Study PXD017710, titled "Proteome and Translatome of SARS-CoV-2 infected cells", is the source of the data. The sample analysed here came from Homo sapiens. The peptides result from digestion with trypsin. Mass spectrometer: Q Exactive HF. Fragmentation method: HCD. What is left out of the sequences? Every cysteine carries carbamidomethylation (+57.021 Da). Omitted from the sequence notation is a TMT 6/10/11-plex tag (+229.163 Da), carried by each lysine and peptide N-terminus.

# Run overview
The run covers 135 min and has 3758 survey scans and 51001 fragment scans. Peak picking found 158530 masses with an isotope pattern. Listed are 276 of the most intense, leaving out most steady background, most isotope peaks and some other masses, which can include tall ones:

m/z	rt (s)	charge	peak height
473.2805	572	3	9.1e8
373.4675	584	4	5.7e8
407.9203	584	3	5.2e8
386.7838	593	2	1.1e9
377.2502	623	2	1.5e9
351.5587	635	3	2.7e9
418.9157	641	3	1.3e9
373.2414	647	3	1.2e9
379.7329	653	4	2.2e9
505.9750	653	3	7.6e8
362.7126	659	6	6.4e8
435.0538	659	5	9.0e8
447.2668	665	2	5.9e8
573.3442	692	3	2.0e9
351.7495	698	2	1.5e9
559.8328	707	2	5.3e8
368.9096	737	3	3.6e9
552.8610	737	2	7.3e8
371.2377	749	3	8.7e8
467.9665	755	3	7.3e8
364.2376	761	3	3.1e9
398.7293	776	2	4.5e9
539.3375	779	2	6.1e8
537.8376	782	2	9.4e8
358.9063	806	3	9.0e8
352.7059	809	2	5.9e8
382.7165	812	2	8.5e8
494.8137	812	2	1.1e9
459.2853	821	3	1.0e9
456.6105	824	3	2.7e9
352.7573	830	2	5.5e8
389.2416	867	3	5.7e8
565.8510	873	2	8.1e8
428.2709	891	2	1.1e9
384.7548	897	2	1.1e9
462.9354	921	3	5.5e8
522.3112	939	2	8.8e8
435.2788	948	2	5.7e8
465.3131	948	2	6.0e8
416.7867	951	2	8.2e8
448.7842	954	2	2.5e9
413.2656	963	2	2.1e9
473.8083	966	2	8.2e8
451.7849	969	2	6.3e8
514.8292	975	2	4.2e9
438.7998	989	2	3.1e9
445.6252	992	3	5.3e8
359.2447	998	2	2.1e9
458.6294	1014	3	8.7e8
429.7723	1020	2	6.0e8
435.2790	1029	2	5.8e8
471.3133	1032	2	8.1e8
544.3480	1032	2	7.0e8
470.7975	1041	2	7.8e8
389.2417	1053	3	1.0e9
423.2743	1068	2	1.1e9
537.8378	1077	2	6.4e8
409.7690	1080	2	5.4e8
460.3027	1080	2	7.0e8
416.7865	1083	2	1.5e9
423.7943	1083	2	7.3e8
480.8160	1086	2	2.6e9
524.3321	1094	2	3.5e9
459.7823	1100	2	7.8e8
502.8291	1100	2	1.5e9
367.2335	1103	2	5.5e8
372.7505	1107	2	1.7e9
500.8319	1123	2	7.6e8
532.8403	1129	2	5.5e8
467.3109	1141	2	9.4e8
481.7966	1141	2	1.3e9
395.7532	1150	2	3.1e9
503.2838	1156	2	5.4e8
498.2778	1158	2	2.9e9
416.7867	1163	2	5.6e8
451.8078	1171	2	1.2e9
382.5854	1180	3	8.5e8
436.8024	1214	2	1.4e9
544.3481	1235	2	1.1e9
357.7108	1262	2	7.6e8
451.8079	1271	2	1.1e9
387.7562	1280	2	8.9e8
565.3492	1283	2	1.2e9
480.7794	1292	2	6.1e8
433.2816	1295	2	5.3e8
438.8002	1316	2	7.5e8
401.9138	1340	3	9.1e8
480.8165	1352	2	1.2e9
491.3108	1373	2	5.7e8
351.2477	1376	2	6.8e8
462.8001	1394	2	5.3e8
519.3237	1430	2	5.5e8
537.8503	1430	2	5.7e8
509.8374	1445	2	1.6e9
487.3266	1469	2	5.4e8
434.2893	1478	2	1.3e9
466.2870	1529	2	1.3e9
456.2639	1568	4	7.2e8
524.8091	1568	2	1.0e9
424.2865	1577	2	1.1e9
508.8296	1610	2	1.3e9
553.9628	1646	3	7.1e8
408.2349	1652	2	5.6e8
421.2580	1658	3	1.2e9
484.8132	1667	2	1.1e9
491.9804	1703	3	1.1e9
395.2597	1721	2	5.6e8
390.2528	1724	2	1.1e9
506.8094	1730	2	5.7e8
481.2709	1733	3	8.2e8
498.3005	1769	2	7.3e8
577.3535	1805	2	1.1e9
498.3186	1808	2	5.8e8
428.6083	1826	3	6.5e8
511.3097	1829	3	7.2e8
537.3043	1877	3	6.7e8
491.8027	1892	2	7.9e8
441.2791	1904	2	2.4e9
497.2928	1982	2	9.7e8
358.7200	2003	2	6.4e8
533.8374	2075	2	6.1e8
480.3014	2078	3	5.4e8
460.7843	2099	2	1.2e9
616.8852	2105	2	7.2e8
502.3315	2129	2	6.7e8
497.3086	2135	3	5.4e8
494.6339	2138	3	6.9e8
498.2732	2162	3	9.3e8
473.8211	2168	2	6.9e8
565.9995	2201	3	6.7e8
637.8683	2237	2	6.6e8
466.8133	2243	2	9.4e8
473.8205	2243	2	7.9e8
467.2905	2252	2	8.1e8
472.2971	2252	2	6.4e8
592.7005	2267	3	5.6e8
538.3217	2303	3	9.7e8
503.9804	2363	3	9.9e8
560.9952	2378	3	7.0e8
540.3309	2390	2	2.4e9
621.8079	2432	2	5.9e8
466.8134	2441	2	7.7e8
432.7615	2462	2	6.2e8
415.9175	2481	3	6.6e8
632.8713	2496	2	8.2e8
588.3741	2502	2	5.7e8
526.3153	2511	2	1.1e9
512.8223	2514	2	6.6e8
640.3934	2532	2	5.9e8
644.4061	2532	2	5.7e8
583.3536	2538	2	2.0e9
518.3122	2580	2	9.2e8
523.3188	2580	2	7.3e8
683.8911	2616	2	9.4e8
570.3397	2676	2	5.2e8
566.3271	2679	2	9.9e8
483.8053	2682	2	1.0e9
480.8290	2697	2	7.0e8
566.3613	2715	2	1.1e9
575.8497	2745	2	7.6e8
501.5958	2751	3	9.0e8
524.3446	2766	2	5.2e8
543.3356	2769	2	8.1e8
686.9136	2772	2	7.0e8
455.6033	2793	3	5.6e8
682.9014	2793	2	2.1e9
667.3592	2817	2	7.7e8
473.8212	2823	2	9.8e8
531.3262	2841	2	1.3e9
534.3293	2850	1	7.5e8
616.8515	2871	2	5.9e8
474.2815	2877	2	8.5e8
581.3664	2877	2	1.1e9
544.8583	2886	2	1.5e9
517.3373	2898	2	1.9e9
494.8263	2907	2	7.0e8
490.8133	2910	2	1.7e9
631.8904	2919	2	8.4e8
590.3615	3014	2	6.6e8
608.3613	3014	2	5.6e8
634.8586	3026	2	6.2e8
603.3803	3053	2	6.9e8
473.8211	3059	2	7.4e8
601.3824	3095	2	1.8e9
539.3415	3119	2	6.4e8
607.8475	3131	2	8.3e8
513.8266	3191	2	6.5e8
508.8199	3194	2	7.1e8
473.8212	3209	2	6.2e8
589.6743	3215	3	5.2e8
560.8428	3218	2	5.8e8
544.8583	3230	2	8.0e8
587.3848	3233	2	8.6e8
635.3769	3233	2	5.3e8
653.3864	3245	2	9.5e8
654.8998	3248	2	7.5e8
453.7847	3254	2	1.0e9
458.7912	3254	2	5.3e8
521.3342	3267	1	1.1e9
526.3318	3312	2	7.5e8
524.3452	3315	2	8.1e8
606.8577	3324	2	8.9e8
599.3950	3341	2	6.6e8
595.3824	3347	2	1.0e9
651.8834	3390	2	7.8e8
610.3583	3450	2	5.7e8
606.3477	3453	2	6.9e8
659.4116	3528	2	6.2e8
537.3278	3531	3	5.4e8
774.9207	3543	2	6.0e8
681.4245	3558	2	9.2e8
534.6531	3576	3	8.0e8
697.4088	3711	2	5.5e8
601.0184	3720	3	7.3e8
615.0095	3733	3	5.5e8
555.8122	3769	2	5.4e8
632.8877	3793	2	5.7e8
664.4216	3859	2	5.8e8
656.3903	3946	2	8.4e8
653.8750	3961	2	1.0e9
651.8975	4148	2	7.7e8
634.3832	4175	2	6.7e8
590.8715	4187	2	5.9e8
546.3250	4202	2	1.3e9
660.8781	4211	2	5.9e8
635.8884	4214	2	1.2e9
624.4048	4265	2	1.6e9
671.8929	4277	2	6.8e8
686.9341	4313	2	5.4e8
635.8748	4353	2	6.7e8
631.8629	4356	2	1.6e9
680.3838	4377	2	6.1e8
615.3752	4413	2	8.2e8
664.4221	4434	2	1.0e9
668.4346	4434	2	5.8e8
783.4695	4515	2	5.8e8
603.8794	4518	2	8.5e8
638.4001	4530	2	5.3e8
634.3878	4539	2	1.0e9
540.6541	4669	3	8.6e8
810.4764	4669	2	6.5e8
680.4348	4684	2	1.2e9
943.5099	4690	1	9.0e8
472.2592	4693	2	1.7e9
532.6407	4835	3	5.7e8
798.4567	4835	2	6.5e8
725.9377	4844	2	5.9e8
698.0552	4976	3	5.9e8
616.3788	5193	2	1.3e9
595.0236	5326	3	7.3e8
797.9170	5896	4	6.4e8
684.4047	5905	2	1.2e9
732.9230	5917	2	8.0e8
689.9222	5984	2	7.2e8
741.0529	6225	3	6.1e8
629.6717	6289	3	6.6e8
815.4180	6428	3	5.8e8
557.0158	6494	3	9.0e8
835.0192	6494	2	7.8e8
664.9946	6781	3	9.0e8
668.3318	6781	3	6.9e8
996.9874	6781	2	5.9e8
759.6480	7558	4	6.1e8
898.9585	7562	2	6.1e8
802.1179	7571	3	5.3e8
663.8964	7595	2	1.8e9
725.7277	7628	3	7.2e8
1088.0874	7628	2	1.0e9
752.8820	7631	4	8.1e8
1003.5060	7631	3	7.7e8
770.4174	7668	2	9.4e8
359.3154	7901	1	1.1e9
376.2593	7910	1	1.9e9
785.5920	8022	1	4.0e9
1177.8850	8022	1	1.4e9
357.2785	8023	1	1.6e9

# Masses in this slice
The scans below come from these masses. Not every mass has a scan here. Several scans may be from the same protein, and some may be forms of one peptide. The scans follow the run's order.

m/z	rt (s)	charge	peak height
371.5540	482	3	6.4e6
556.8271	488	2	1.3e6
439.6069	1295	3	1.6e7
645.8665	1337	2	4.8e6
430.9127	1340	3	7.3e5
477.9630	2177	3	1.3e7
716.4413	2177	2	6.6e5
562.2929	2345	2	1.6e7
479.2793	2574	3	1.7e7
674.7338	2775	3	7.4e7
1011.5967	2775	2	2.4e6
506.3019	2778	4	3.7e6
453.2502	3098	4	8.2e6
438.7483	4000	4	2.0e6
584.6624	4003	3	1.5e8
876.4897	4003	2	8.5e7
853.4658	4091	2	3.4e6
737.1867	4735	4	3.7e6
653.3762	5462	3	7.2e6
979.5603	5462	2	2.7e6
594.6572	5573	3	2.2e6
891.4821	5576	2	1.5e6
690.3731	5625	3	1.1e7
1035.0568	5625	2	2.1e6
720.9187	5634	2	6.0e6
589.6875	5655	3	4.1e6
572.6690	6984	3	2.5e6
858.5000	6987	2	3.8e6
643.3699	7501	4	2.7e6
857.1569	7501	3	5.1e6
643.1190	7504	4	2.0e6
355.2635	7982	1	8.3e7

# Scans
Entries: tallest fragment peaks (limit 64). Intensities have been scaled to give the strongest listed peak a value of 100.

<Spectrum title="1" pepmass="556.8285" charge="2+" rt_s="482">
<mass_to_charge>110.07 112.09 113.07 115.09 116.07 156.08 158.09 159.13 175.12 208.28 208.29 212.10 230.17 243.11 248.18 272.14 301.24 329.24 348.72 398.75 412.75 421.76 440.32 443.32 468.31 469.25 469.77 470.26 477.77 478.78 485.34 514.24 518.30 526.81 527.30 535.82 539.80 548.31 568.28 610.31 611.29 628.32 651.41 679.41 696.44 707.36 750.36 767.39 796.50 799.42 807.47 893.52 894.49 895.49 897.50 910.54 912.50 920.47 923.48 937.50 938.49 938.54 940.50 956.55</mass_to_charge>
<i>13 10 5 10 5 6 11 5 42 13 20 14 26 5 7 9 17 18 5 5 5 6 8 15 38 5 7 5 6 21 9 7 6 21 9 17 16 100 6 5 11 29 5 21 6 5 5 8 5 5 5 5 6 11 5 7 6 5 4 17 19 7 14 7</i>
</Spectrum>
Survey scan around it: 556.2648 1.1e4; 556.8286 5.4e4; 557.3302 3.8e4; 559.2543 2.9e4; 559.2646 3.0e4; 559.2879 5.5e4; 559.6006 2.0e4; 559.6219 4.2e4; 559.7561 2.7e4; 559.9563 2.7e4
Peak assignments: 175.12 -> y1, 628.32 -> y5, 329.24 -> b1, 485.34 -> b2, 696.44 -> b4, 348.72 -> b4 2+, 412.75 -> b5 2+, 938.54 -> b6, 469.77 -> b6 2+, 158.09 -> y1-NH3, 272.14 -> y2-NH3, 514.24 -> y4-NH3, 611.29 -> y5-NH3, 767.39 -> y6-NH3, 468.31 -> b2-NH3, 679.41 -> b4-NH3, 807.47 -> b5-NH3, 301.24 -> a1, 910.54 -> a6, 548.31 -> p-NH3 2+, 212.10 -> internal-PN, 243.11 -> internal-NQ, 112.09 -> immonium R-NH3, 230.17 -> cleaved tag
Candidate peptides:
#1 VRPNQNR 0.90
Protein: La-related protein 4B (LARP4B, Q92615)

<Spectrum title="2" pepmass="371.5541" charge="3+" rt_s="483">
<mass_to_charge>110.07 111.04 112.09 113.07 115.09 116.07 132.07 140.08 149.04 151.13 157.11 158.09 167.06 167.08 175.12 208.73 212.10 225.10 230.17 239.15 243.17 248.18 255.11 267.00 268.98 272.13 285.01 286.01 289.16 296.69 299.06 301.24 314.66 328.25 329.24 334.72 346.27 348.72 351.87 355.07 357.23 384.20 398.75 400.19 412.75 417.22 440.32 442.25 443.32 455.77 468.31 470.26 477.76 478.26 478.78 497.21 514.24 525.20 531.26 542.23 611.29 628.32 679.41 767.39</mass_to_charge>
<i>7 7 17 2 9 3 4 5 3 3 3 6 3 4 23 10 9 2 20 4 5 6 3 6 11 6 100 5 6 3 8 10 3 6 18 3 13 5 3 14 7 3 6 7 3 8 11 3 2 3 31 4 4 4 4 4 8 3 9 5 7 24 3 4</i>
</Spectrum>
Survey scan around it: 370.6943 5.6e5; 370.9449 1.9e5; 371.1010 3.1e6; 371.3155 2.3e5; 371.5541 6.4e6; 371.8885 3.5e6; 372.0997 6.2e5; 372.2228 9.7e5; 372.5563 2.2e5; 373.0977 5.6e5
Same neutral mass as scan 1, in a different charge state and at about the same time. Recurring here: scan 1's b1, b4 2+, b5 2+, y1 and y5.
Peak assignments: 175.12 -> y1, 289.16 -> y2, 417.22 -> y3, 531.26 -> y4, 628.32 -> y5, 314.66 -> y5 2+, 329.24 -> b1, 243.17 -> b2 2+, 348.72 -> b4 2+, 412.75 -> b5 2+, 157.11 -> y1-H2O, 158.09 -> y1-NH3, 272.13 -> y2-NH3, 400.19 -> y3-NH3, 514.24 -> y4-NH3, 611.29 -> y5-NH3, 767.39 -> y6-NH3, 384.20 -> y6-NH3 2+, 468.31 -> b2-NH3, 679.41 -> b4-NH3, 301.24 -> a1, 112.09 -> immonium R-NH3, 230.17 -> cleaved tag
Candidate peptides:
#1 VRPNQNR 0.99
Protein: La-related protein 4B (LARP4B, Q92615)

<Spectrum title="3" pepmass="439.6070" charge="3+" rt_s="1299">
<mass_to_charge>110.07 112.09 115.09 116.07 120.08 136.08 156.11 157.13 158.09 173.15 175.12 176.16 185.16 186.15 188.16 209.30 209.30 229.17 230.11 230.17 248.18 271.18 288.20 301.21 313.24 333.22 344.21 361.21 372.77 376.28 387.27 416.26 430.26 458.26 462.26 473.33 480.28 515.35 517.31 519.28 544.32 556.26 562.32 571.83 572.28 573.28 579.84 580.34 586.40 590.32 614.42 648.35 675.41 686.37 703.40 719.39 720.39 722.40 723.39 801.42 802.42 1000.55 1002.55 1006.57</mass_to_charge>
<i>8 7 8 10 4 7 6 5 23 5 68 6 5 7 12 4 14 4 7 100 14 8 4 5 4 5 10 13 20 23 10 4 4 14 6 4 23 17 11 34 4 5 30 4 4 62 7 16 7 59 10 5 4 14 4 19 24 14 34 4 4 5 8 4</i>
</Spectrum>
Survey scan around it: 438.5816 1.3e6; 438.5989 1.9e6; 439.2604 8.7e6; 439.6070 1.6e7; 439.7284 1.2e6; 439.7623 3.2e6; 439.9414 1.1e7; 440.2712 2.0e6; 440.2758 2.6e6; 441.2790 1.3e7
Peak assignments: 376.28 -> y1, 372.77 -> y4 2+, 344.21 -> b1, 458.26 -> b2, 573.28 -> b3, 686.37 -> b4, 515.35 -> y2-NH3, 614.42 -> y3-NH3, 556.26 -> b3-NH3, 430.26 -> a2, 112.09 -> immonium R-NH3, 230.17 -> cleaved tag
Candidate peptides:
#1 NNDLVRK 0.98
Protein: Tropomodulin-3 (TMOD3, Q9NYL9) (or a close relative)

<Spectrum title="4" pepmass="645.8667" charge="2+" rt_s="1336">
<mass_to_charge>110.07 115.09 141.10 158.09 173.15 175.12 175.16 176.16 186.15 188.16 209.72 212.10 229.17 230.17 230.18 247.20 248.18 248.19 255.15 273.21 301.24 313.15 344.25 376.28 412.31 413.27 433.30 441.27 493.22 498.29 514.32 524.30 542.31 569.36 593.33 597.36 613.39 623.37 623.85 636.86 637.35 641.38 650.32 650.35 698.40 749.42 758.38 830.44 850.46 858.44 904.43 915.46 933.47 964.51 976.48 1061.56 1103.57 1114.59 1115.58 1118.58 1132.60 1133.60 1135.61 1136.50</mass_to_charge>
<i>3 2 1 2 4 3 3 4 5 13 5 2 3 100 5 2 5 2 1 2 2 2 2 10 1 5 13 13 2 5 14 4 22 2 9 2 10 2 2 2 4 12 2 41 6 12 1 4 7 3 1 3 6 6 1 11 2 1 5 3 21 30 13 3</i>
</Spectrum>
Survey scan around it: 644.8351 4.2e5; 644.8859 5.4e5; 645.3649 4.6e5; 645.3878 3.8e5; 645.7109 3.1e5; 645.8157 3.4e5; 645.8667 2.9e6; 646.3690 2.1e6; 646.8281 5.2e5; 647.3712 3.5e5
Peak assignments: 376.28 -> y1, 433.30 -> y2, 593.33 -> y3, 650.35 -> y4, 749.42 -> y5, 850.46 -> y6, 964.51 -> y7, 441.27 -> b2, 542.31 -> b3, 641.38 -> b4, 698.40 -> b5, 858.44 -> b6, 915.46 -> b7, 524.30 -> b3-H2O, 623.37 -> b4-H2O, 413.27 -> a2, 514.32 -> a3, 613.39 -> a4, 830.44 -> a6, 636.86 -> p-H2O 2+, 637.35 -> p-NH3 2+, 230.17 -> cleaved tag
Candidate peptides:
#1 PNTVGCGK 0.99
Protein: La-related protein 4B (LARP4B, Q92615)

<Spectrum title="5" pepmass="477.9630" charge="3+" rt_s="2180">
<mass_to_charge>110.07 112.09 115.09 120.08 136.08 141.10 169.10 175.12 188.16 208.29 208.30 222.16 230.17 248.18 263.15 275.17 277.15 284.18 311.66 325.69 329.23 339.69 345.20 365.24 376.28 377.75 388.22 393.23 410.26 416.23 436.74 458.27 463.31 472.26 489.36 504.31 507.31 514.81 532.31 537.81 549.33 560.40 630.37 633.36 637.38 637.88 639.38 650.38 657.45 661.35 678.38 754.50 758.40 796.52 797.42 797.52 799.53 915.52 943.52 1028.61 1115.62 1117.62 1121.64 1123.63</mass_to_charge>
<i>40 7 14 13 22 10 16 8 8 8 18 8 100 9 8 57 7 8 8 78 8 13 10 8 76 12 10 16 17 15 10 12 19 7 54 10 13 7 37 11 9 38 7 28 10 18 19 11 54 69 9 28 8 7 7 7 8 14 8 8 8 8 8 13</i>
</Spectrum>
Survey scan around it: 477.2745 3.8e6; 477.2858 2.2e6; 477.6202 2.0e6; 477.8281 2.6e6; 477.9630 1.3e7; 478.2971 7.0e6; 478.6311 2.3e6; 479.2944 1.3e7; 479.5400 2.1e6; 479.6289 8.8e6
Peak assignments: 376.28 -> y1, 489.36 -> y2, 560.40 -> y3, 657.45 -> y4, 329.23 -> y4 2+, 754.50 -> y5, 377.75 -> y5 2+, 393.23 -> b1, 549.33 -> b2, 275.17 -> b2 2+, 678.38 -> b3, 339.69 -> b3 2+, 388.22 -> b4 2+, 436.74 -> b5 2+, 943.52 -> b6, 472.26 -> b6 2+, 532.31 -> b2-NH3, 661.35 -> b3-NH3, 758.40 -> b4-NH3, 365.24 -> a1, 650.38 -> a3, 915.52 -> a6, 141.10 -> internal-PA-CO, 169.10 -> internal-PA, 112.09 -> immonium R-NH3, 136.08 -> immonium Y, 230.17 -> cleaved tag
Candidate peptides:
#1 YREPPALK 0.99
Protein: La-related protein 4B (LARP4B, Q92615)

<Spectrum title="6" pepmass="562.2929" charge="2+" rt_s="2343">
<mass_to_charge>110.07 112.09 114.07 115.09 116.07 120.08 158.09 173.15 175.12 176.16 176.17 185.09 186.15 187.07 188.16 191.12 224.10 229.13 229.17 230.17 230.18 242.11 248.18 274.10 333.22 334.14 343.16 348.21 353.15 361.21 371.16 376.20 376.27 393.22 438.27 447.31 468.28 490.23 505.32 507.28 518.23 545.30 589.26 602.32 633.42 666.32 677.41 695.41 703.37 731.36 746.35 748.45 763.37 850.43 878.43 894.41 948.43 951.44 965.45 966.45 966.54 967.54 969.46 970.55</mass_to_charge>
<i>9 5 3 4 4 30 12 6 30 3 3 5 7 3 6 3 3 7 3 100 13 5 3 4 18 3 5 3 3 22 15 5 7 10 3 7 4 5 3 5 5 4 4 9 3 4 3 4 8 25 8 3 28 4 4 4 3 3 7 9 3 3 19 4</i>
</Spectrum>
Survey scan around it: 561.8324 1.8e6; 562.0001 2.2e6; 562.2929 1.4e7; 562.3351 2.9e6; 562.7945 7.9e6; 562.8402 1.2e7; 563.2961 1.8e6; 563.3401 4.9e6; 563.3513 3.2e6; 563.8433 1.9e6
Peak assignments: 175.12 -> y1, 393.22 -> y3, 666.32 -> y6, 763.37 -> y7, 361.21 -> b1, 545.30 -> b3, 602.32 -> b4, 731.36 -> b5, 878.43 -> b6, 158.09 -> y1-NH3, 229.13 -> y2-NH3, 376.20 -> y3-NH3, 746.35 -> y7-NH3, 333.22 -> a1, 703.37 -> a5, 850.43 -> a6, 224.10 -> internal-PSG-H2O, 242.11 -> internal-PSG, 274.10 -> internal-SGE, 334.14 -> internal-GEF, 371.16 -> internal-PSGE, 518.23 -> internal-PSGEF, 589.26 -> internal-PSGEFA, 112.09 -> immonium R-NH3, 120.08 -> immonium F, 230.17 -> cleaved tag
Candidate peptides:
#1 MPSGEFAR 0.99
Protein: Proliferating cell nuclear antigen (PCNA, P12004)

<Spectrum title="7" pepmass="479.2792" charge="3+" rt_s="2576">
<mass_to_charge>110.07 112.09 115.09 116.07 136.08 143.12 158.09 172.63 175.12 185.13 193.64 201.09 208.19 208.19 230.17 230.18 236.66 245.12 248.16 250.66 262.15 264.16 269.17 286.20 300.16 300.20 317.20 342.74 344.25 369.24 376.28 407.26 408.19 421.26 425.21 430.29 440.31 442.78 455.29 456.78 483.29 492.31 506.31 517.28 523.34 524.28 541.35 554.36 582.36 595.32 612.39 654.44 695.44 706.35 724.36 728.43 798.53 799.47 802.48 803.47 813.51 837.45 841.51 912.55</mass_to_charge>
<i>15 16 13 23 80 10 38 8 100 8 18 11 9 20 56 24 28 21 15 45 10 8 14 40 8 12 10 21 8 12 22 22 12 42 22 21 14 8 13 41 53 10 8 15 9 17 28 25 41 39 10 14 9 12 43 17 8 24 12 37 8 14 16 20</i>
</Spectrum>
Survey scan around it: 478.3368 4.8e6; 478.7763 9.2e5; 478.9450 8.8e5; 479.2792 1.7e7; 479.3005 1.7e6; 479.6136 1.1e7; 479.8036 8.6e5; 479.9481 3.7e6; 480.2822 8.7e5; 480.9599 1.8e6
Peak assignments: 175.12 -> y1, 262.15 -> y2, 425.21 -> y3, 524.28 -> y4, 595.32 -> y5, 724.36 -> y6, 837.45 -> y7, 193.64 -> b1 2+, 250.66 -> b2 2+, 300.20 -> b3 2+, 841.51 -> b5, 421.26 -> b5 2+, 912.55 -> b6, 456.78 -> b6 2+, 506.31 -> b7 2+, 158.09 -> y1-NH3, 245.12 -> y2-NH3, 408.19 -> y3-NH3, 706.35 -> y6-H2O, 483.29 -> b2-NH3, 582.36 -> b3-NH3, 695.44 -> b4-NH3, 813.51 -> a5, 201.09 -> internal-EA, 300.16 -> internal-EAV, 112.09 -> immonium R-NH3, 136.08 -> immonium Y, 230.17 -> cleaved tag
Candidate peptides:
#1 RNVIEAVYSR 0.99
Protein: Protein phosphatase 1B (PPM1B, O75688)

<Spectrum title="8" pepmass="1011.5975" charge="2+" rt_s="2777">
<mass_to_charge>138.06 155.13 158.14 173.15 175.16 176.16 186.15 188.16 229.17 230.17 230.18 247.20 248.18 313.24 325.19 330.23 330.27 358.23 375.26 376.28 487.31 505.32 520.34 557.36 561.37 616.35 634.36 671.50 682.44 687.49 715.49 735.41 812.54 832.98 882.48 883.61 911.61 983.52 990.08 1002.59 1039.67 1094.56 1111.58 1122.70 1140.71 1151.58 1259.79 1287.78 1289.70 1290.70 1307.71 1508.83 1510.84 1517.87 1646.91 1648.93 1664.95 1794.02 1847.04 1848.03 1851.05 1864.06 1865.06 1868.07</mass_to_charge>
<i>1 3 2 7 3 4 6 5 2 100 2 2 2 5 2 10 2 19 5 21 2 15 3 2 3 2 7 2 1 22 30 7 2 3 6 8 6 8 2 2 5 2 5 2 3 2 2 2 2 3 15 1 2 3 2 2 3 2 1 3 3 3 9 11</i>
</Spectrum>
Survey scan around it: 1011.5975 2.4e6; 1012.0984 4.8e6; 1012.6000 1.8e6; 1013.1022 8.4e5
Peak assignments: 376.28 -> y1, 505.32 -> y2, 634.36 -> y3, 735.41 -> y4, 882.48 -> y5, 983.52 -> y6, 1111.58 -> y7, 1307.71 -> y9, 832.98 -> y10 2+, 358.23 -> b1, 715.49 -> b2, 812.54 -> b3, 911.61 -> b4, 1039.67 -> b5, 520.34 -> b5 2+, 1140.71 -> b6, 1287.78 -> b7, 1517.87 -> b9, 1646.91 -> b10, 487.31 -> y2-H2O, 616.35 -> y3-H2O, 1094.56 -> y7-NH3, 1289.70 -> y9-H2O, 1122.70 -> b6-H2O, 330.23 -> a1, 687.49 -> a2, 883.61 -> a4, 1259.79 -> a7, 1002.59 -> p-H2O 2+, 325.19 -> internal-PVQ, 682.44 -> internal-KPVQ, 230.17 -> cleaved tag
Candidate peptides:
#1 QKPVQTFTEEK 0.99
Protein: Tropomodulin-3 (TMOD3, Q9NYL9)

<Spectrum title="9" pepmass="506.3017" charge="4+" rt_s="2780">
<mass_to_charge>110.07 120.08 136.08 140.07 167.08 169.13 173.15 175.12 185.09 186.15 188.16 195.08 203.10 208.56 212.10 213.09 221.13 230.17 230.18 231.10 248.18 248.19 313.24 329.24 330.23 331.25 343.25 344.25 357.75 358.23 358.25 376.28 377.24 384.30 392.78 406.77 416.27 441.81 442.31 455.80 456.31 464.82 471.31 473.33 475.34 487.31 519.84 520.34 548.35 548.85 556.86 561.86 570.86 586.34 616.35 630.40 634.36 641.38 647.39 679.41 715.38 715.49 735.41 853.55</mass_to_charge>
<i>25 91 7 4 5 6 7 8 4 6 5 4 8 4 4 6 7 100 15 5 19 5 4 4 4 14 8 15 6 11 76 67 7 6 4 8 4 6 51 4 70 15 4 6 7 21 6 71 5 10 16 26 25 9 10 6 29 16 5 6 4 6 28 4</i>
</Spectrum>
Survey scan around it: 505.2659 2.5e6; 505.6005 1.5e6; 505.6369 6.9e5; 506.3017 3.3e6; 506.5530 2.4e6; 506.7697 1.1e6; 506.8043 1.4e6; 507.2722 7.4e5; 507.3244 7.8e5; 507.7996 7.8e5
The same neutral mass as scan 8, at another charge and at about the same time. Shared peaks include scan 8's b1, b2, b5 2+, y1, y3 and y4.
Peak assignments: 376.28 -> y1, 634.36 -> y3, 735.41 -> y4, 358.23 -> b1, 715.49 -> b2, 358.25 -> b2 2+, 406.77 -> b3 2+, 456.31 -> b4 2+, 520.34 -> b5 2+, 570.86 -> b6 2+, 487.31 -> y2-H2O, 616.35 -> y3-H2O, 561.86 -> b6-H2O 2+, 330.23 -> a1, 203.10 -> internal-TE-CO, 213.09 -> internal-TE-H2O, 231.10 -> internal-TE, 120.08 -> immonium F, 230.17 -> cleaved tag
Candidate peptides:
#1 QKPVQTFTEEK 0.99
Protein: Tropomodulin-3 (TMOD3, Q9NYL9)

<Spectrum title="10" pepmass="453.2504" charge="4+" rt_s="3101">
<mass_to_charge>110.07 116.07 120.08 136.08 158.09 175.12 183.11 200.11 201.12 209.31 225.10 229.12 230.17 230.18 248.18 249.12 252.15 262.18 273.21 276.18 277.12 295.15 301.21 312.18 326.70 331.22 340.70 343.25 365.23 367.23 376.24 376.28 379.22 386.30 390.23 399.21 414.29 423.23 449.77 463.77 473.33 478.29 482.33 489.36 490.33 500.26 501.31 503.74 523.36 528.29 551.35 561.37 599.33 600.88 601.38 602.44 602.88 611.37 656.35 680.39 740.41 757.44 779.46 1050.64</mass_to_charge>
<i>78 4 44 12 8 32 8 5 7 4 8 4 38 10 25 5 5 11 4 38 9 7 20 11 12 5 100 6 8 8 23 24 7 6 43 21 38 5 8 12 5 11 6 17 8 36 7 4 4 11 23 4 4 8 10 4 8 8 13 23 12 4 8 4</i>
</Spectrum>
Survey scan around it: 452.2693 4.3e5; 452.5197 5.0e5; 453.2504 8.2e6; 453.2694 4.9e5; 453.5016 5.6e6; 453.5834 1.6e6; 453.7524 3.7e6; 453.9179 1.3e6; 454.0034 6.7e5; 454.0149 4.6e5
Peak assignments: 175.12 -> y1, 312.18 -> y2, 399.21 -> y3, 200.11 -> y3 2+, 500.26 -> y4, 599.33 -> y5, 656.35 -> y6, 301.21 -> b1, 414.29 -> b2, 551.35 -> b3, 276.18 -> b3 2+, 680.39 -> b4, 340.70 -> b4 2+, 779.46 -> b5, 390.23 -> b5 2+, 463.77 -> b6 2+, 528.29 -> b7 2+, 158.09 -> y1-NH3, 295.15 -> y2-NH3, 273.21 -> a1, 386.30 -> a2, 523.36 -> a3, 183.11 -> internal-VT-H2O, 201.12 -> internal-VT, 225.10 -> internal-SH, 229.12 -> internal-EV, 249.12 -> internal-FE-CO, 277.12 -> internal-FE, 110.07 -> immonium H, 120.08 -> immonium F, 230.17 -> cleaved tag
Candidate peptides:
#1 AIHEVFEVGVTSHR 0.99
Protein: Ras-related GTP-binding protein C (RRAGC, Q9HB90)

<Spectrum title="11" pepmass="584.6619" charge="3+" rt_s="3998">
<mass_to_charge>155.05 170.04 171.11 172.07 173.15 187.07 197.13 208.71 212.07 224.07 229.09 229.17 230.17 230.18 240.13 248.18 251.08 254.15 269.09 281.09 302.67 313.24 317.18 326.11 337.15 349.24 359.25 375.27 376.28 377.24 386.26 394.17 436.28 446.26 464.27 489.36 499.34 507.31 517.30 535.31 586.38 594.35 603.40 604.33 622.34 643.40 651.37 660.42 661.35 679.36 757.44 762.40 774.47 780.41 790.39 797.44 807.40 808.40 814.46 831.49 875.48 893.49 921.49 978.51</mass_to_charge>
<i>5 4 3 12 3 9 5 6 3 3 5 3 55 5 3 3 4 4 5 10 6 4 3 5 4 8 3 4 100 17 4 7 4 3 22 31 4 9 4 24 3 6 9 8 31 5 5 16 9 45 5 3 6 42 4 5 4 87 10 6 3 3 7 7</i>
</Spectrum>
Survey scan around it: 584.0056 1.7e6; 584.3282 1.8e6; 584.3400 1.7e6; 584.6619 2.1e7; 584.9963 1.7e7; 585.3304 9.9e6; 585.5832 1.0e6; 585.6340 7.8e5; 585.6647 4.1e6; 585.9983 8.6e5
Peak assignments: 376.28 -> y1, 489.36 -> y2, 603.40 -> y3, 660.42 -> y4, 774.47 -> y5, 831.49 -> y6, 377.24 -> b1, 464.27 -> b2, 535.31 -> b3, 622.34 -> b4, 679.36 -> b5, 808.40 -> b6, 921.49 -> b7, 978.51 -> b8, 359.25 -> y1-NH3, 586.38 -> y3-NH3, 643.40 -> y4-NH3, 757.44 -> y5-NH3, 814.46 -> y6-NH3, 446.26 -> b2-H2O, 517.30 -> b3-H2O, 604.33 -> b4-H2O, 661.35 -> b5-H2O, 790.39 -> b6-H2O, 349.24 -> a1, 436.28 -> a2, 507.31 -> a3, 594.35 -> a4, 651.37 -> a5, 780.41 -> a6, 893.49 -> a7, 171.11 -> internal-LG, 172.07 -> internal-GN, 187.07 -> internal-GE, 229.09 -> internal-GNG, 230.17 -> cleaved tag
Candidate peptides:
#1 FSASGELGNGNIK 0.99
Protein: Proliferating cell nuclear antigen (PCNA, P12004)

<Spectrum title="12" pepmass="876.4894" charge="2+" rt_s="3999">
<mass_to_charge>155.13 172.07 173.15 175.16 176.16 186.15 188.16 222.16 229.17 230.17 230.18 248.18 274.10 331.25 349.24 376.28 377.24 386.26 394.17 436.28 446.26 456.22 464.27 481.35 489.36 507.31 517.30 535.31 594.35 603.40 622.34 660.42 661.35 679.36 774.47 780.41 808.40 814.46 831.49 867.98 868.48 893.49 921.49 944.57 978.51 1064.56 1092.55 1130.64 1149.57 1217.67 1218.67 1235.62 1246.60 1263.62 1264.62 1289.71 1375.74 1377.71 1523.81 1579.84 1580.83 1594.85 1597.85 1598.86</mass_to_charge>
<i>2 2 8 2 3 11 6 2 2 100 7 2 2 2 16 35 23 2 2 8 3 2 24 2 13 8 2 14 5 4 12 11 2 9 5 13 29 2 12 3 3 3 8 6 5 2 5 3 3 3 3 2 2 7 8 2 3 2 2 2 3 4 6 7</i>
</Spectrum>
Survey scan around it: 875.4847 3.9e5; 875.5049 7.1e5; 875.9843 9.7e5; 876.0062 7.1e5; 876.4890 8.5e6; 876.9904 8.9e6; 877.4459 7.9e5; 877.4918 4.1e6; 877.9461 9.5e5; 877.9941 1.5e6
Same neutral mass as scan 11, at another charge and at about the same time. The peaks in common include that scan's b7, b8, y1, y2, y3, y4, y5 and y6.
Peak assignments: 376.28 -> y1, 489.36 -> y2, 603.40 -> y3, 660.42 -> y4, 774.47 -> y5, 831.49 -> y6, 944.57 -> y7, 1130.64 -> y9, 1217.67 -> y10, 1375.74 -> y12, 377.24 -> b1, 464.27 -> b2, 535.31 -> b3, 622.34 -> b4, 679.36 -> b5, 808.40 -> b6, 921.49 -> b7, 978.51 -> b8, 1092.55 -> b9, 1149.57 -> b10, 1263.62 -> b11, 814.46 -> y6-NH3, 446.26 -> b2-H2O, 517.30 -> b3-H2O, 661.35 -> b5-H2O, 1246.60 -> b11-NH3, 349.24 -> a1, 436.28 -> a2, 507.31 -> a3, 594.35 -> a4, 780.41 -> a6, 893.49 -> a7, 1064.56 -> a9, 1235.62 -> a11, 867.98 -> p-NH3 2+, 172.07 -> internal-GN, 274.10 -> internal-SGE, 230.17 -> cleaved tag, 868.48 -> p-NH3 2+ 13C, 1218.67 -> y10 13C, 1264.62 -> b11 13C
Candidate peptides:
#1 FSASGELGNGNIK 0.99
Protein: Proliferating cell nuclear antigen (PCNA, P12004)

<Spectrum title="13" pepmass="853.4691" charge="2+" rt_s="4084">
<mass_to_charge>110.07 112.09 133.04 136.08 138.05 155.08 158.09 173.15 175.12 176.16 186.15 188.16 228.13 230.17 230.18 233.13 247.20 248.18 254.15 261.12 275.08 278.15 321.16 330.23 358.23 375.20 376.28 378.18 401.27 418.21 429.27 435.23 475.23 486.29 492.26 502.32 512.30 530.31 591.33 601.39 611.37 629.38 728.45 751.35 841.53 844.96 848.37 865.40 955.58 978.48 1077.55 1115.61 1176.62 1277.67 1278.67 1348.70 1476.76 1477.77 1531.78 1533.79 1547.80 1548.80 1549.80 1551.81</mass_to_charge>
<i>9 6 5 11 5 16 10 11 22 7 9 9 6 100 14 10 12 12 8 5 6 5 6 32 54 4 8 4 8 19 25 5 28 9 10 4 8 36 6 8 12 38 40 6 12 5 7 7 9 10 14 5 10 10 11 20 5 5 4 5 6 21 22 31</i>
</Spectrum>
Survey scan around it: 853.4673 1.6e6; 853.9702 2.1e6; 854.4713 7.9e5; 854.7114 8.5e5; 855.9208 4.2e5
Peak assignments: 175.12 -> y1, 435.23 -> y3, 492.26 -> y4, 591.33 -> y5, 751.35 -> y6, 865.40 -> y7, 978.48 -> y8, 1077.55 -> y9, 1176.62 -> y10, 1277.67 -> y11, 1348.70 -> y12, 358.23 -> b1, 429.27 -> b2, 530.31 -> b3, 629.38 -> b4, 728.45 -> b5, 841.53 -> b6, 955.58 -> b7, 1115.61 -> b8, 158.09 -> y1-NH3, 321.16 -> y2-NH3, 418.21 -> y3-NH3, 475.23 -> y4-NH3, 848.37 -> y7-NH3, 512.30 -> b3-H2O, 611.37 -> b4-H2O, 330.23 -> a1, 401.27 -> a2, 502.32 -> a3, 601.39 -> a4, 844.96 -> p-NH3 2+, 155.08 -> internal-GP, 228.13 -> internal-LN, 233.13 -> internal-PY-CO, 254.15 -> internal-VGP, 261.12 -> internal-PY, 275.08 -> internal-NC, 112.09 -> immonium R-NH3, 133.04 -> immonium C(cam), 136.08 -> immonium Y, 230.17 -> cleaved tag, 1278.67 -> y11 13C
Candidate peptides:
#1 QATVVLNCVGPYR 0.99
Protein: Saccharopine dehydrogenase-like oxidoreductase (SCCPDH, Q8NBX0)

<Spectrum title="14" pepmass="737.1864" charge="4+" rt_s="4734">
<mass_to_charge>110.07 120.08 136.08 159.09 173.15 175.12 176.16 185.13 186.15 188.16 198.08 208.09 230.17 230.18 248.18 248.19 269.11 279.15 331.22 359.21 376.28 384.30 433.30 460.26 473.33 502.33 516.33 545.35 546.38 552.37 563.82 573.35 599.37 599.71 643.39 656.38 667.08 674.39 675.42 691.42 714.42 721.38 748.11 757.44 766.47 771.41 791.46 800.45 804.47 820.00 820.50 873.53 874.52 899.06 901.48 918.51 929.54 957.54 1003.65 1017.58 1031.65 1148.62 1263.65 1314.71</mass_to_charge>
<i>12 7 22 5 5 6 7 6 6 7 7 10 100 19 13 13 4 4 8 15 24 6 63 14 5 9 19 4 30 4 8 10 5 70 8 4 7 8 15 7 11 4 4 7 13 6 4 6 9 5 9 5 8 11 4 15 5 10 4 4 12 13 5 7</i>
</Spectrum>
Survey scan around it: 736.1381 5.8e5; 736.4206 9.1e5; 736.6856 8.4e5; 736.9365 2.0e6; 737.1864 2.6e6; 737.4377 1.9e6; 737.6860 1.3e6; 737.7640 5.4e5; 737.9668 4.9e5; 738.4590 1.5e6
Peak assignments: 376.28 -> y1, 433.30 -> y2, 546.38 -> y3, 675.42 -> y4, 804.47 -> y5, 918.51 -> y6, 1017.58 -> y7, 1148.62 -> y8, 1263.65 -> y9, 957.54 -> y13 2+, 359.21 -> b1, 460.26 -> b2, 573.35 -> b3, 674.39 -> b4, 1031.65 -> b5, 516.33 -> b5 2+, 899.06 -> b10 2+, 599.71 -> b10 3+, 643.39 -> b11 3+, 714.42 -> b13 3+, 757.44 -> b14 3+, 800.45 -> b15 3+, 901.48 -> y6-NH3, 656.38 -> b4-H2O, 331.22 -> a1, 545.35 -> a3, 1003.65 -> a5, 552.37 -> internal-KPP, 766.47 -> internal-PPKVD, 230.17 -> cleaved tag
Candidate peptides:
#1 ETITKPPKVDMVNEEIGK with an M+1 precursor 0.99
Protein: Elongation factor-like GTPase 1 (EFL1, Q7Z2Z2)

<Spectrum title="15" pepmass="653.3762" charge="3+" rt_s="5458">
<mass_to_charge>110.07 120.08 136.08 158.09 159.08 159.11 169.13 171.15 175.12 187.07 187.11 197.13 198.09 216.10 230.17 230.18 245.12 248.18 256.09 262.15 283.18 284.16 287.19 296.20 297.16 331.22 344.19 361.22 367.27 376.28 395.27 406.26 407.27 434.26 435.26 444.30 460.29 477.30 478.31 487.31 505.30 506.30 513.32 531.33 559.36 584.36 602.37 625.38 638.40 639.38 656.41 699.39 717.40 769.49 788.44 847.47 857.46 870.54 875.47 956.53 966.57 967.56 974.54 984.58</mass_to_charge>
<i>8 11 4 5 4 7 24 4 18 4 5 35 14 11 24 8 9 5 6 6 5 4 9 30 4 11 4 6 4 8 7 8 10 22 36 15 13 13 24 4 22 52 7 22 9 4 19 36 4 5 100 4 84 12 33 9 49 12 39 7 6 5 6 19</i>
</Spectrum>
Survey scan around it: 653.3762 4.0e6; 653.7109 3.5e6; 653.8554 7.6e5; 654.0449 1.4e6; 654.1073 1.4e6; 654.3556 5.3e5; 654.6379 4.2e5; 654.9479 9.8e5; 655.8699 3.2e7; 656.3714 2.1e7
Peak assignments: 175.12 -> y1, 262.15 -> y2, 361.22 -> y3, 460.29 -> y4, 559.36 -> y5, 656.41 -> y6, 769.49 -> y7, 870.54 -> y8, 984.58 -> y9, 331.22 -> b1, 444.30 -> b2, 531.33 -> b3, 602.37 -> b4, 717.40 -> b5, 788.44 -> b6, 875.47 -> b7, 974.54 -> b8, 158.09 -> y1-NH3, 245.12 -> y2-NH3, 344.19 -> y3-NH3, 638.40 -> y6-H2O, 639.38 -> y6-NH3, 966.57 -> y9-H2O, 967.56 -> y9-NH3, 513.32 -> b3-H2O, 584.36 -> b4-H2O, 699.39 -> b5-H2O, 857.46 -> b7-H2O, 956.53 -> b8-H2O, 847.47 -> a7, 159.08 -> internal-SA, 159.11 -> internal-SV-CO, 169.13 -> internal-PV-CO, 187.07 -> internal-AD, 187.11 -> internal-SV, 197.13 -> internal-PV, 198.09 -> internal-NT-H2O, 216.10 -> internal-NT, 296.20 -> internal-PVV, 395.27 -> internal-PVVV, 230.17 -> cleaved tag
Candidate peptides:
#1 TLSADASVNTLPVVVSR 0.99
Protein: La-related protein 4B (LARP4B, Q92615)

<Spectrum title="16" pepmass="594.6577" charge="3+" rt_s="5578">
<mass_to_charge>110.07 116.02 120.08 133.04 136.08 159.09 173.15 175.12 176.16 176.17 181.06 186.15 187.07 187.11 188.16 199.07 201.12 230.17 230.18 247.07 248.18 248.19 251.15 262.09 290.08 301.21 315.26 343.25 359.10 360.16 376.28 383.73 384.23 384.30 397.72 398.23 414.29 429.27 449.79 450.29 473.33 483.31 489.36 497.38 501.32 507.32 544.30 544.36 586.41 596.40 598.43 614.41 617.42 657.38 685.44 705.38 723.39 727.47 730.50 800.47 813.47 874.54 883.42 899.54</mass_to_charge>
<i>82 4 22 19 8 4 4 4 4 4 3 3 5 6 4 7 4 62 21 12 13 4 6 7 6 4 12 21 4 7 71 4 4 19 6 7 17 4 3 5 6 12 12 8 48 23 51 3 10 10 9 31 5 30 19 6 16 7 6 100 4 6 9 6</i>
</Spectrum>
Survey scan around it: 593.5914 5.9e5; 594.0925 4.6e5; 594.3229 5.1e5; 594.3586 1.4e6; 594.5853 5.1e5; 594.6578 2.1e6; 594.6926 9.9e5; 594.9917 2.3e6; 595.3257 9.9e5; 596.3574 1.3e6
Peak assignments: 376.28 -> y1, 507.32 -> y2, 723.39 -> y4, 883.42 -> y5, 343.25 -> b1, 414.29 -> b2, 501.32 -> b3, 614.41 -> b4, 685.44 -> b5, 800.47 -> b6, 899.54 -> b7, 705.38 -> y4-H2O, 483.31 -> b3-H2O, 596.40 -> b4-H2O, 315.26 -> a1, 473.33 -> a3, 586.41 -> a4, 187.07 -> internal-AD, 201.12 -> internal-SI, 262.09 -> internal-CE-CO, 290.08 -> internal-CE, 133.04 -> immonium C(cam), 230.17 -> cleaved tag
Candidate peptides:
#1 IASIADVCESMK 0.99
Protein: Hepatocyte nuclear factor 4-alpha (HNF4A, P41235)

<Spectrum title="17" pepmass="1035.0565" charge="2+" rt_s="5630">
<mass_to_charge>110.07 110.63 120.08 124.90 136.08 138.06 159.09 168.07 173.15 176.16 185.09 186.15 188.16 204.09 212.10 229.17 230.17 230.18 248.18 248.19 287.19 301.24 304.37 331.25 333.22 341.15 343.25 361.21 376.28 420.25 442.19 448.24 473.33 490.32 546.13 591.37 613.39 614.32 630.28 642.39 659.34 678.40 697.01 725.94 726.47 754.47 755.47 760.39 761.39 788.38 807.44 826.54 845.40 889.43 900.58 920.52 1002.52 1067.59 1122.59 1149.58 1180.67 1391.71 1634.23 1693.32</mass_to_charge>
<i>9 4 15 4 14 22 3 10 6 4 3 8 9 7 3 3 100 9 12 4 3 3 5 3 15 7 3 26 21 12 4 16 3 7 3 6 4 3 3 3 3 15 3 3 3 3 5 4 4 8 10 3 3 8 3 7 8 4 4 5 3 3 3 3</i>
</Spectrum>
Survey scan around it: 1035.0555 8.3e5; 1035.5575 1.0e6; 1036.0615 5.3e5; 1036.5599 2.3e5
Peak assignments: 376.28 -> y1, 490.32 -> y2, 591.37 -> y3, 678.40 -> y4, 807.44 -> y5, 920.52 -> y6, 1067.59 -> y7, 1180.67 -> y8, 361.21 -> b1, 448.24 -> b2, 659.34 -> b4, 788.38 -> b5, 889.43 -> b6, 1002.52 -> b7, 1149.58 -> b8, 1391.71 -> b10, 333.22 -> a1, 420.25 -> a2, 760.39 -> a5, 341.15 -> internal-PNE, 442.19 -> internal-PNET, 120.08 -> immonium F, 230.17 -> cleaved tag
Candidate peptides:
#1 MSPNETLFLESTNK 0.99
Protein: Ras-related GTP-binding protein C (RRAGC, Q9HB90) (or a close relative)

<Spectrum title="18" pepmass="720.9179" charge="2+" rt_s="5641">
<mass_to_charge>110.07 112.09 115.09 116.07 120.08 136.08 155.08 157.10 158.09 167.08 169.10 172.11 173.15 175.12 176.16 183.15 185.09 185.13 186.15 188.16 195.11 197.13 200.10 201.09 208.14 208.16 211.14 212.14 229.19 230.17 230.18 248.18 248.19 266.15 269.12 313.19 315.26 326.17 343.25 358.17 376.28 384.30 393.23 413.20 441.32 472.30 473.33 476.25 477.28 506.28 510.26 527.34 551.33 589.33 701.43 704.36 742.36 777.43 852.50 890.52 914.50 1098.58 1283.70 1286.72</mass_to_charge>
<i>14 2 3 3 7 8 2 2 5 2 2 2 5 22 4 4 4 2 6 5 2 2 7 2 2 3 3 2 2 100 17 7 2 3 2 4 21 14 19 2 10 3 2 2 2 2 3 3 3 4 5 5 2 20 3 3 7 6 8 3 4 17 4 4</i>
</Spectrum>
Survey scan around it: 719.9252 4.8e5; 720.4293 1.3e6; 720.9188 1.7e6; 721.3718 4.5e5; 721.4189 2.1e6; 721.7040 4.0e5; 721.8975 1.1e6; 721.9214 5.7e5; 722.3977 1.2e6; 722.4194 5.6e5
Peak assignments: 175.12 -> y1, 476.25 -> y4, 589.33 -> y5, 704.36 -> y6, 914.50 -> y8, 1098.58 -> y10, 343.25 -> b1, 527.34 -> b3, 852.50 -> b6, 158.09 -> y1-NH3, 358.17 -> y3-NH3, 315.26 -> a1, 326.17 -> internal-PLD, 413.20 -> internal-SPLD, 510.26 -> internal-PSPLD, 112.09 -> immonium R-NH3, 230.17 -> cleaved tag
Candidate peptides:
#1 LPSPLDITAER 0.99
Protein: Elongation factor-like GTPase 1 (EFL1, Q7Z2Z2)

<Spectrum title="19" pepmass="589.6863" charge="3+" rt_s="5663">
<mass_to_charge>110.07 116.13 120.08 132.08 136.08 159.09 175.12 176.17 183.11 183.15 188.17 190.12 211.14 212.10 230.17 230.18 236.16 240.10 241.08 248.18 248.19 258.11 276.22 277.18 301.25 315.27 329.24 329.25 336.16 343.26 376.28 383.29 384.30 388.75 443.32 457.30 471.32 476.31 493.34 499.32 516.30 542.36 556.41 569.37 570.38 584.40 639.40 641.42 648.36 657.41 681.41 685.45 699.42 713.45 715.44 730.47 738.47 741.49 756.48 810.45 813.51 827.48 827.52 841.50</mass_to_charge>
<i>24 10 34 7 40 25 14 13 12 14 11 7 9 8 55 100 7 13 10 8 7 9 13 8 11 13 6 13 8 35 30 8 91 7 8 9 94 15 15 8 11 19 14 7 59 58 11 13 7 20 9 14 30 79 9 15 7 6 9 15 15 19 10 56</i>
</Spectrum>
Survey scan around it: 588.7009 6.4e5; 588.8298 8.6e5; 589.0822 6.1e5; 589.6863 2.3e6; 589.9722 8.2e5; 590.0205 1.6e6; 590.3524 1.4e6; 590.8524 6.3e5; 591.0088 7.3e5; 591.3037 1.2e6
Peak assignments: no assignments
Candidate peptides: no reliable match

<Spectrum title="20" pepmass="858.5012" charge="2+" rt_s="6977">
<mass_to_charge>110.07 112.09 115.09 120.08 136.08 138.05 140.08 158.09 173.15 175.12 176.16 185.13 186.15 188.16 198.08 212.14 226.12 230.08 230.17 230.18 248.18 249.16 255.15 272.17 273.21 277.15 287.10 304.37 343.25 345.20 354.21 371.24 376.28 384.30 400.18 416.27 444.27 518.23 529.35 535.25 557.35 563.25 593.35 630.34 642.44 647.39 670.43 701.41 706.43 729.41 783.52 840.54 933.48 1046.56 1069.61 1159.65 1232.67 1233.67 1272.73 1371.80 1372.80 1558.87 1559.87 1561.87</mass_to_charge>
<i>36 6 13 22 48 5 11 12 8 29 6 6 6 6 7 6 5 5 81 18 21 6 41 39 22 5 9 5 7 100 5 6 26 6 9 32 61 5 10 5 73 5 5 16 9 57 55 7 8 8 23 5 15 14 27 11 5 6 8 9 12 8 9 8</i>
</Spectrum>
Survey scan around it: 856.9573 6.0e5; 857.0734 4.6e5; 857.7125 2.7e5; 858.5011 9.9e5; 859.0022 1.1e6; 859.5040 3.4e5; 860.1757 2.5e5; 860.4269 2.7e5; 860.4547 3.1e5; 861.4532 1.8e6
Peak assignments: 175.12 -> y1, 272.17 -> y2, 371.24 -> y3, 647.39 -> y5, 933.48 -> y8, 1046.56 -> y9, 1159.65 -> y10, 1272.73 -> y11, 1371.80 -> y12, 345.20 -> b1, 444.27 -> b2, 557.35 -> b3, 670.43 -> b4, 783.52 -> b5, 840.54 -> b6, 1069.61 -> b8, 1232.67 -> b9, 158.09 -> y1-NH3, 255.15 -> y2-NH3, 354.21 -> y3-NH3, 416.27 -> a2, 529.35 -> a3, 642.44 -> a4, 230.08 -> internal-ND, 249.16 -> internal-YI-CO, 277.15 -> internal-YI, 287.10 -> internal-GND, 400.18 -> internal-LGND, 112.09 -> immonium R-NH3, 136.08 -> immonium Y, 230.17 -> cleaved tag, 1233.67 -> b9 13C, 1372.80 -> y12 13C
Candidate peptides:
#1 DVLLLGNDYIVPR 0.99
Protein: Hepatocyte nuclear factor 4-alpha (HNF4A, P41235)

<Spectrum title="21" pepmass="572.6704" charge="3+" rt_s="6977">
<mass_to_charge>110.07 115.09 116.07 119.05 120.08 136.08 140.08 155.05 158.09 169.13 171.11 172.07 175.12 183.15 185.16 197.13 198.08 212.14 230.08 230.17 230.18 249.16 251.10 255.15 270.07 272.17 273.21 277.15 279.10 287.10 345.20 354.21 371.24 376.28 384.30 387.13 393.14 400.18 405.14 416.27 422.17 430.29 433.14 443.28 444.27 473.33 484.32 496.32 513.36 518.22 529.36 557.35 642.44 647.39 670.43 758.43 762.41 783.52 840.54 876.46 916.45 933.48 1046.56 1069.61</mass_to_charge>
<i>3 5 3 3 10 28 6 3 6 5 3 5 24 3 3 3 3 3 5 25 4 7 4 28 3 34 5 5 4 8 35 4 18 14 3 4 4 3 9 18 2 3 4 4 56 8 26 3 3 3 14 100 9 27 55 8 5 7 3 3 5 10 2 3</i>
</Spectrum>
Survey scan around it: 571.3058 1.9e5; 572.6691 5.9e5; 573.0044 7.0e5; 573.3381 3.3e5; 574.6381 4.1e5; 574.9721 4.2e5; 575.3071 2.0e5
The same neutral mass as scan 20, in a different charge state and at about the same time. Recurring here: that scan's b6, b8, y1, y2, y3, y5, y8 and y9.
Peak assignments: 175.12 -> y1, 272.17 -> y2, 371.24 -> y3, 484.32 -> y4, 647.39 -> y5, 762.41 -> y6, 876.46 -> y7, 933.48 -> y8, 1046.56 -> y9, 345.20 -> b1, 444.27 -> b2, 557.35 -> b3, 670.43 -> b4, 783.52 -> b5, 840.54 -> b6, 1069.61 -> b8, 158.09 -> y1-NH3, 255.15 -> y2-NH3, 354.21 -> y3-NH3, 916.45 -> y8-NH3, 416.27 -> a2, 529.36 -> a3, 642.44 -> a4, 169.13 -> internal-VP-CO, 171.11 -> internal-LG, 172.07 -> internal-GN, 197.13 -> internal-VP, 230.08 -> internal-ND, 249.16 -> internal-YI-CO, 251.10 -> internal-DY-CO, 277.15 -> internal-YI, 279.10 -> internal-DY, 287.10 -> internal-GND, 393.14 -> internal-NDY, 400.18 -> internal-LGND, 136.08 -> immonium Y, 230.17 -> cleaved tag
Candidate peptides:
#1 DVLLLGNDYIVPR 0.99
Protein: Hepatocyte nuclear factor 4-alpha (HNF4A, P41235)

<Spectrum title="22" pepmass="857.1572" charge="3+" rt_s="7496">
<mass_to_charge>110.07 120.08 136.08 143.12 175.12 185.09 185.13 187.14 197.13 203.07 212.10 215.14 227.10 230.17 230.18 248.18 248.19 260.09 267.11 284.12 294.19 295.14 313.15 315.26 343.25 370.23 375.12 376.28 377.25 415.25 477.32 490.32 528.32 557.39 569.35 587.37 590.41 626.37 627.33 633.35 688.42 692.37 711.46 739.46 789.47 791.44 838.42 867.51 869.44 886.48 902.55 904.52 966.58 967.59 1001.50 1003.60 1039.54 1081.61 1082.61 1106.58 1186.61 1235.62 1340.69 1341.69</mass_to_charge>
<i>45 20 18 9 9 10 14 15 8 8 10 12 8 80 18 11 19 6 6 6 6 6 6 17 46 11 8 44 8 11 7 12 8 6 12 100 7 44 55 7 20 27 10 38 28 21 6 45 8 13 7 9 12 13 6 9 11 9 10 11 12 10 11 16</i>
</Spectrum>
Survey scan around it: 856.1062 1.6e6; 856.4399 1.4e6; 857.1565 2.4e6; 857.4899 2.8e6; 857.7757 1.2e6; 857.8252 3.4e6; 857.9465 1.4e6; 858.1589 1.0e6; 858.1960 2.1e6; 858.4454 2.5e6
Peak assignments: 376.28 -> y1, 490.32 -> y2, 587.37 -> y3, 294.19 -> y3 2+, 688.42 -> y4, 789.47 -> y5, 902.55 -> y6, 1003.60 -> y7, 343.25 -> b1, 569.35 -> b3, 626.37 -> b4, 739.46 -> b5, 867.51 -> b6, 966.58 -> b7, 1081.61 -> b8, 1340.69 -> b11, 315.26 -> a1, 711.46 -> a5, 187.14 -> internal-IT-CO, 197.13 -> internal-IT-H2O, 203.07 -> internal-DS, 212.10 -> internal-PN, 215.14 -> internal-IT, 227.10 -> internal-PE, 260.09 -> internal-SDG, 284.12 -> internal-PEG, 295.14 -> internal-TPN-H2O, 313.15 -> internal-TPN, 375.12 -> internal-DSDG, 230.17 -> cleaved tag, 967.59 -> b7 13C, 1082.61 -> b8 13C, 1341.69 -> b11 13C
Candidate peptides:
#1 IPEGIQVDSDGLITITTPNK 0.99
Protein: Elongation factor-like GTPase 1 (EFL1, Q7Z2Z2)

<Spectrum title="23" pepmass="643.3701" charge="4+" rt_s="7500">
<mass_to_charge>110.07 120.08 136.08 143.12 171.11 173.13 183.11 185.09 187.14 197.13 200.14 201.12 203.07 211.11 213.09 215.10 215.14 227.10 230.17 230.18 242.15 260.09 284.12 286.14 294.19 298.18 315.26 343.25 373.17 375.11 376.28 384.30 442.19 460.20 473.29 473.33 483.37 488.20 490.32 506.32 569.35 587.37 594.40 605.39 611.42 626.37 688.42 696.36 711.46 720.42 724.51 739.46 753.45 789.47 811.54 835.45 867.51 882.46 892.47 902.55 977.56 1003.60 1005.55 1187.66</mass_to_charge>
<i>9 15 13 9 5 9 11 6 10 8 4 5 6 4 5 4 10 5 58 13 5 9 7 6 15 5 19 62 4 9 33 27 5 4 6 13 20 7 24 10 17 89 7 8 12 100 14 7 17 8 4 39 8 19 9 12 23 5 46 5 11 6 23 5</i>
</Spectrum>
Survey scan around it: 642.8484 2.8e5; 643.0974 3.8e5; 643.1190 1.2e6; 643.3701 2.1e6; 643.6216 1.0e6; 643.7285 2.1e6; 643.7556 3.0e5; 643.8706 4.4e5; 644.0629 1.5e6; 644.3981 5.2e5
Peak assignments: 376.28 -> y1, 490.32 -> y2, 587.37 -> y3, 294.19 -> y3 2+, 688.42 -> y4, 789.47 -> y5, 902.55 -> y6, 1003.60 -> y7, 343.25 -> b1, 569.35 -> b3, 626.37 -> b4, 739.46 -> b5, 867.51 -> b6, 473.29 -> y2-NH3, 315.26 -> a1, 711.46 -> a5, 143.12 -> internal-GI-CO, 171.11 -> internal-GI, 187.14 -> internal-IT-CO, 197.13 -> internal-IT-H2O, 203.07 -> internal-DS, 215.10 -> internal-VD, 215.14 -> internal-IT, 227.10 -> internal-PE, 242.15 -> internal-IQ, 260.09 -> internal-SDG, 284.12 -> internal-PEG, 286.14 -> internal-DGL, 373.17 -> internal-SDGL, 375.11 -> internal-DSDG, 230.17 -> cleaved tag
Candidate peptides:
#1 IPEGIQVDSDGLITITTPNK with an M+1 precursor 0.99
Protein: Elongation factor-like GTPase 1 (EFL1, Q7Z2Z2)

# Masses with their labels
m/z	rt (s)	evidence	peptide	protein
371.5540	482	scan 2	VRPNQNR	LARP4B
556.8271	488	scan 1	VRPNQNR	LARP4B
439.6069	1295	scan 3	NNDLVRK	TMOD3 (or a close relative)
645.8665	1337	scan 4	PNTVGCGK	LARP4B
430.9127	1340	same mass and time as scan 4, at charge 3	PNTVGCGK	LARP4B
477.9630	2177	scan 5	YREPPALK	LARP4B
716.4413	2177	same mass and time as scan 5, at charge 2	YREPPALK	LARP4B
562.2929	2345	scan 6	MPSGEFAR	PCNA
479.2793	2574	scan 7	RNVIEAVYSR	PPM1B
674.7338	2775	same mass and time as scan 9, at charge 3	QKPVQTFTEEK	TMOD3
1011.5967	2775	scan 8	QKPVQTFTEEK	TMOD3
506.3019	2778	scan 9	QKPVQTFTEEK	TMOD3
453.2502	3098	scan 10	AIHEVFEVGVTSHR	RRAGC
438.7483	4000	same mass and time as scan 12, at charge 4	FSASGELGNGNIK	PCNA
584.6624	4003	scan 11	FSASGELGNGNIK	PCNA
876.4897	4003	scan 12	FSASGELGNGNIK	PCNA
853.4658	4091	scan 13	QATVVLNCVGPYR	SCCPDH
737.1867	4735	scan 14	ETITKPPKVDMVNEEIGK with an M+1 precursor	EFL1
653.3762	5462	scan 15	TLSADASVNTLPVVVSR	LARP4B
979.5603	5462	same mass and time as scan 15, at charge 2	TLSADASVNTLPVVVSR	LARP4B
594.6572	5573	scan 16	IASIADVCESMK	HNF4A
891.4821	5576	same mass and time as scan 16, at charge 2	IASIADVCESMK	HNF4A
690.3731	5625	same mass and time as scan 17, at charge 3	MSPNETLFLESTNK	RRAGC (or a close relative)
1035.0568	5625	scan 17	MSPNETLFLESTNK	RRAGC (or a close relative)
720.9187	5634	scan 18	LPSPLDITAER	EFL1
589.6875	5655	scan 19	not assigned	-
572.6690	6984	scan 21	DVLLLGNDYIVPR	HNF4A
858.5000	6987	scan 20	DVLLLGNDYIVPR	HNF4A
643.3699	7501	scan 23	IPEGIQVDSDGLITITTPNK with an M+1 precursor	EFL1
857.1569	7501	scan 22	IPEGIQVDSDGLITITTPNK	EFL1
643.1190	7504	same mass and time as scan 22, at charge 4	IPEGIQVDSDGLITITTPNK	EFL1
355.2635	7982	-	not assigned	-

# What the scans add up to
- Scans 1, 2, 4, 5 and 15: 4 peptides of La-related protein 4B (LARP4B, Q92615). These scans cover residues 229-235, 566-582, 674-681 and 693-700 of its 738 residues.
- Scans 3, 8 and 9: 2 peptides of Tropomodulin-3 (TMOD3, Q9NYL9). These scans cover residues 102-112 and 338-344 of its 352 residues. 1 of the peptides could also come from a close relative.
- Scans 6, 11 and 12: 2 peptides of Proliferating cell nuclear antigen (PCNA, P12004). These scans cover residues 139-146 and 169-181 of its 261 residues.
- Scans 10 and 17: 2 peptides of Ras-related GTP-binding protein C (RRAGC, Q9HB90). These scans cover residues 85-98 and 362-375 of its 399 residues. 1 of the peptides could also come from a close relative.
- Scans 14, 18, 22 and 23: 3 peptides of Elongation factor-like GTPase 1 (EFL1, Q7Z2Z2). These scans cover residues 363-373, 694-711 and 728-747 of its 1120 residues.
- Scans 16, 20 and 21: 2 peptides of Hepatocyte nuclear factor 4-alpha (HNF4A, P41235). These scans cover residues 181-192 and 241-253 of its 474 residues.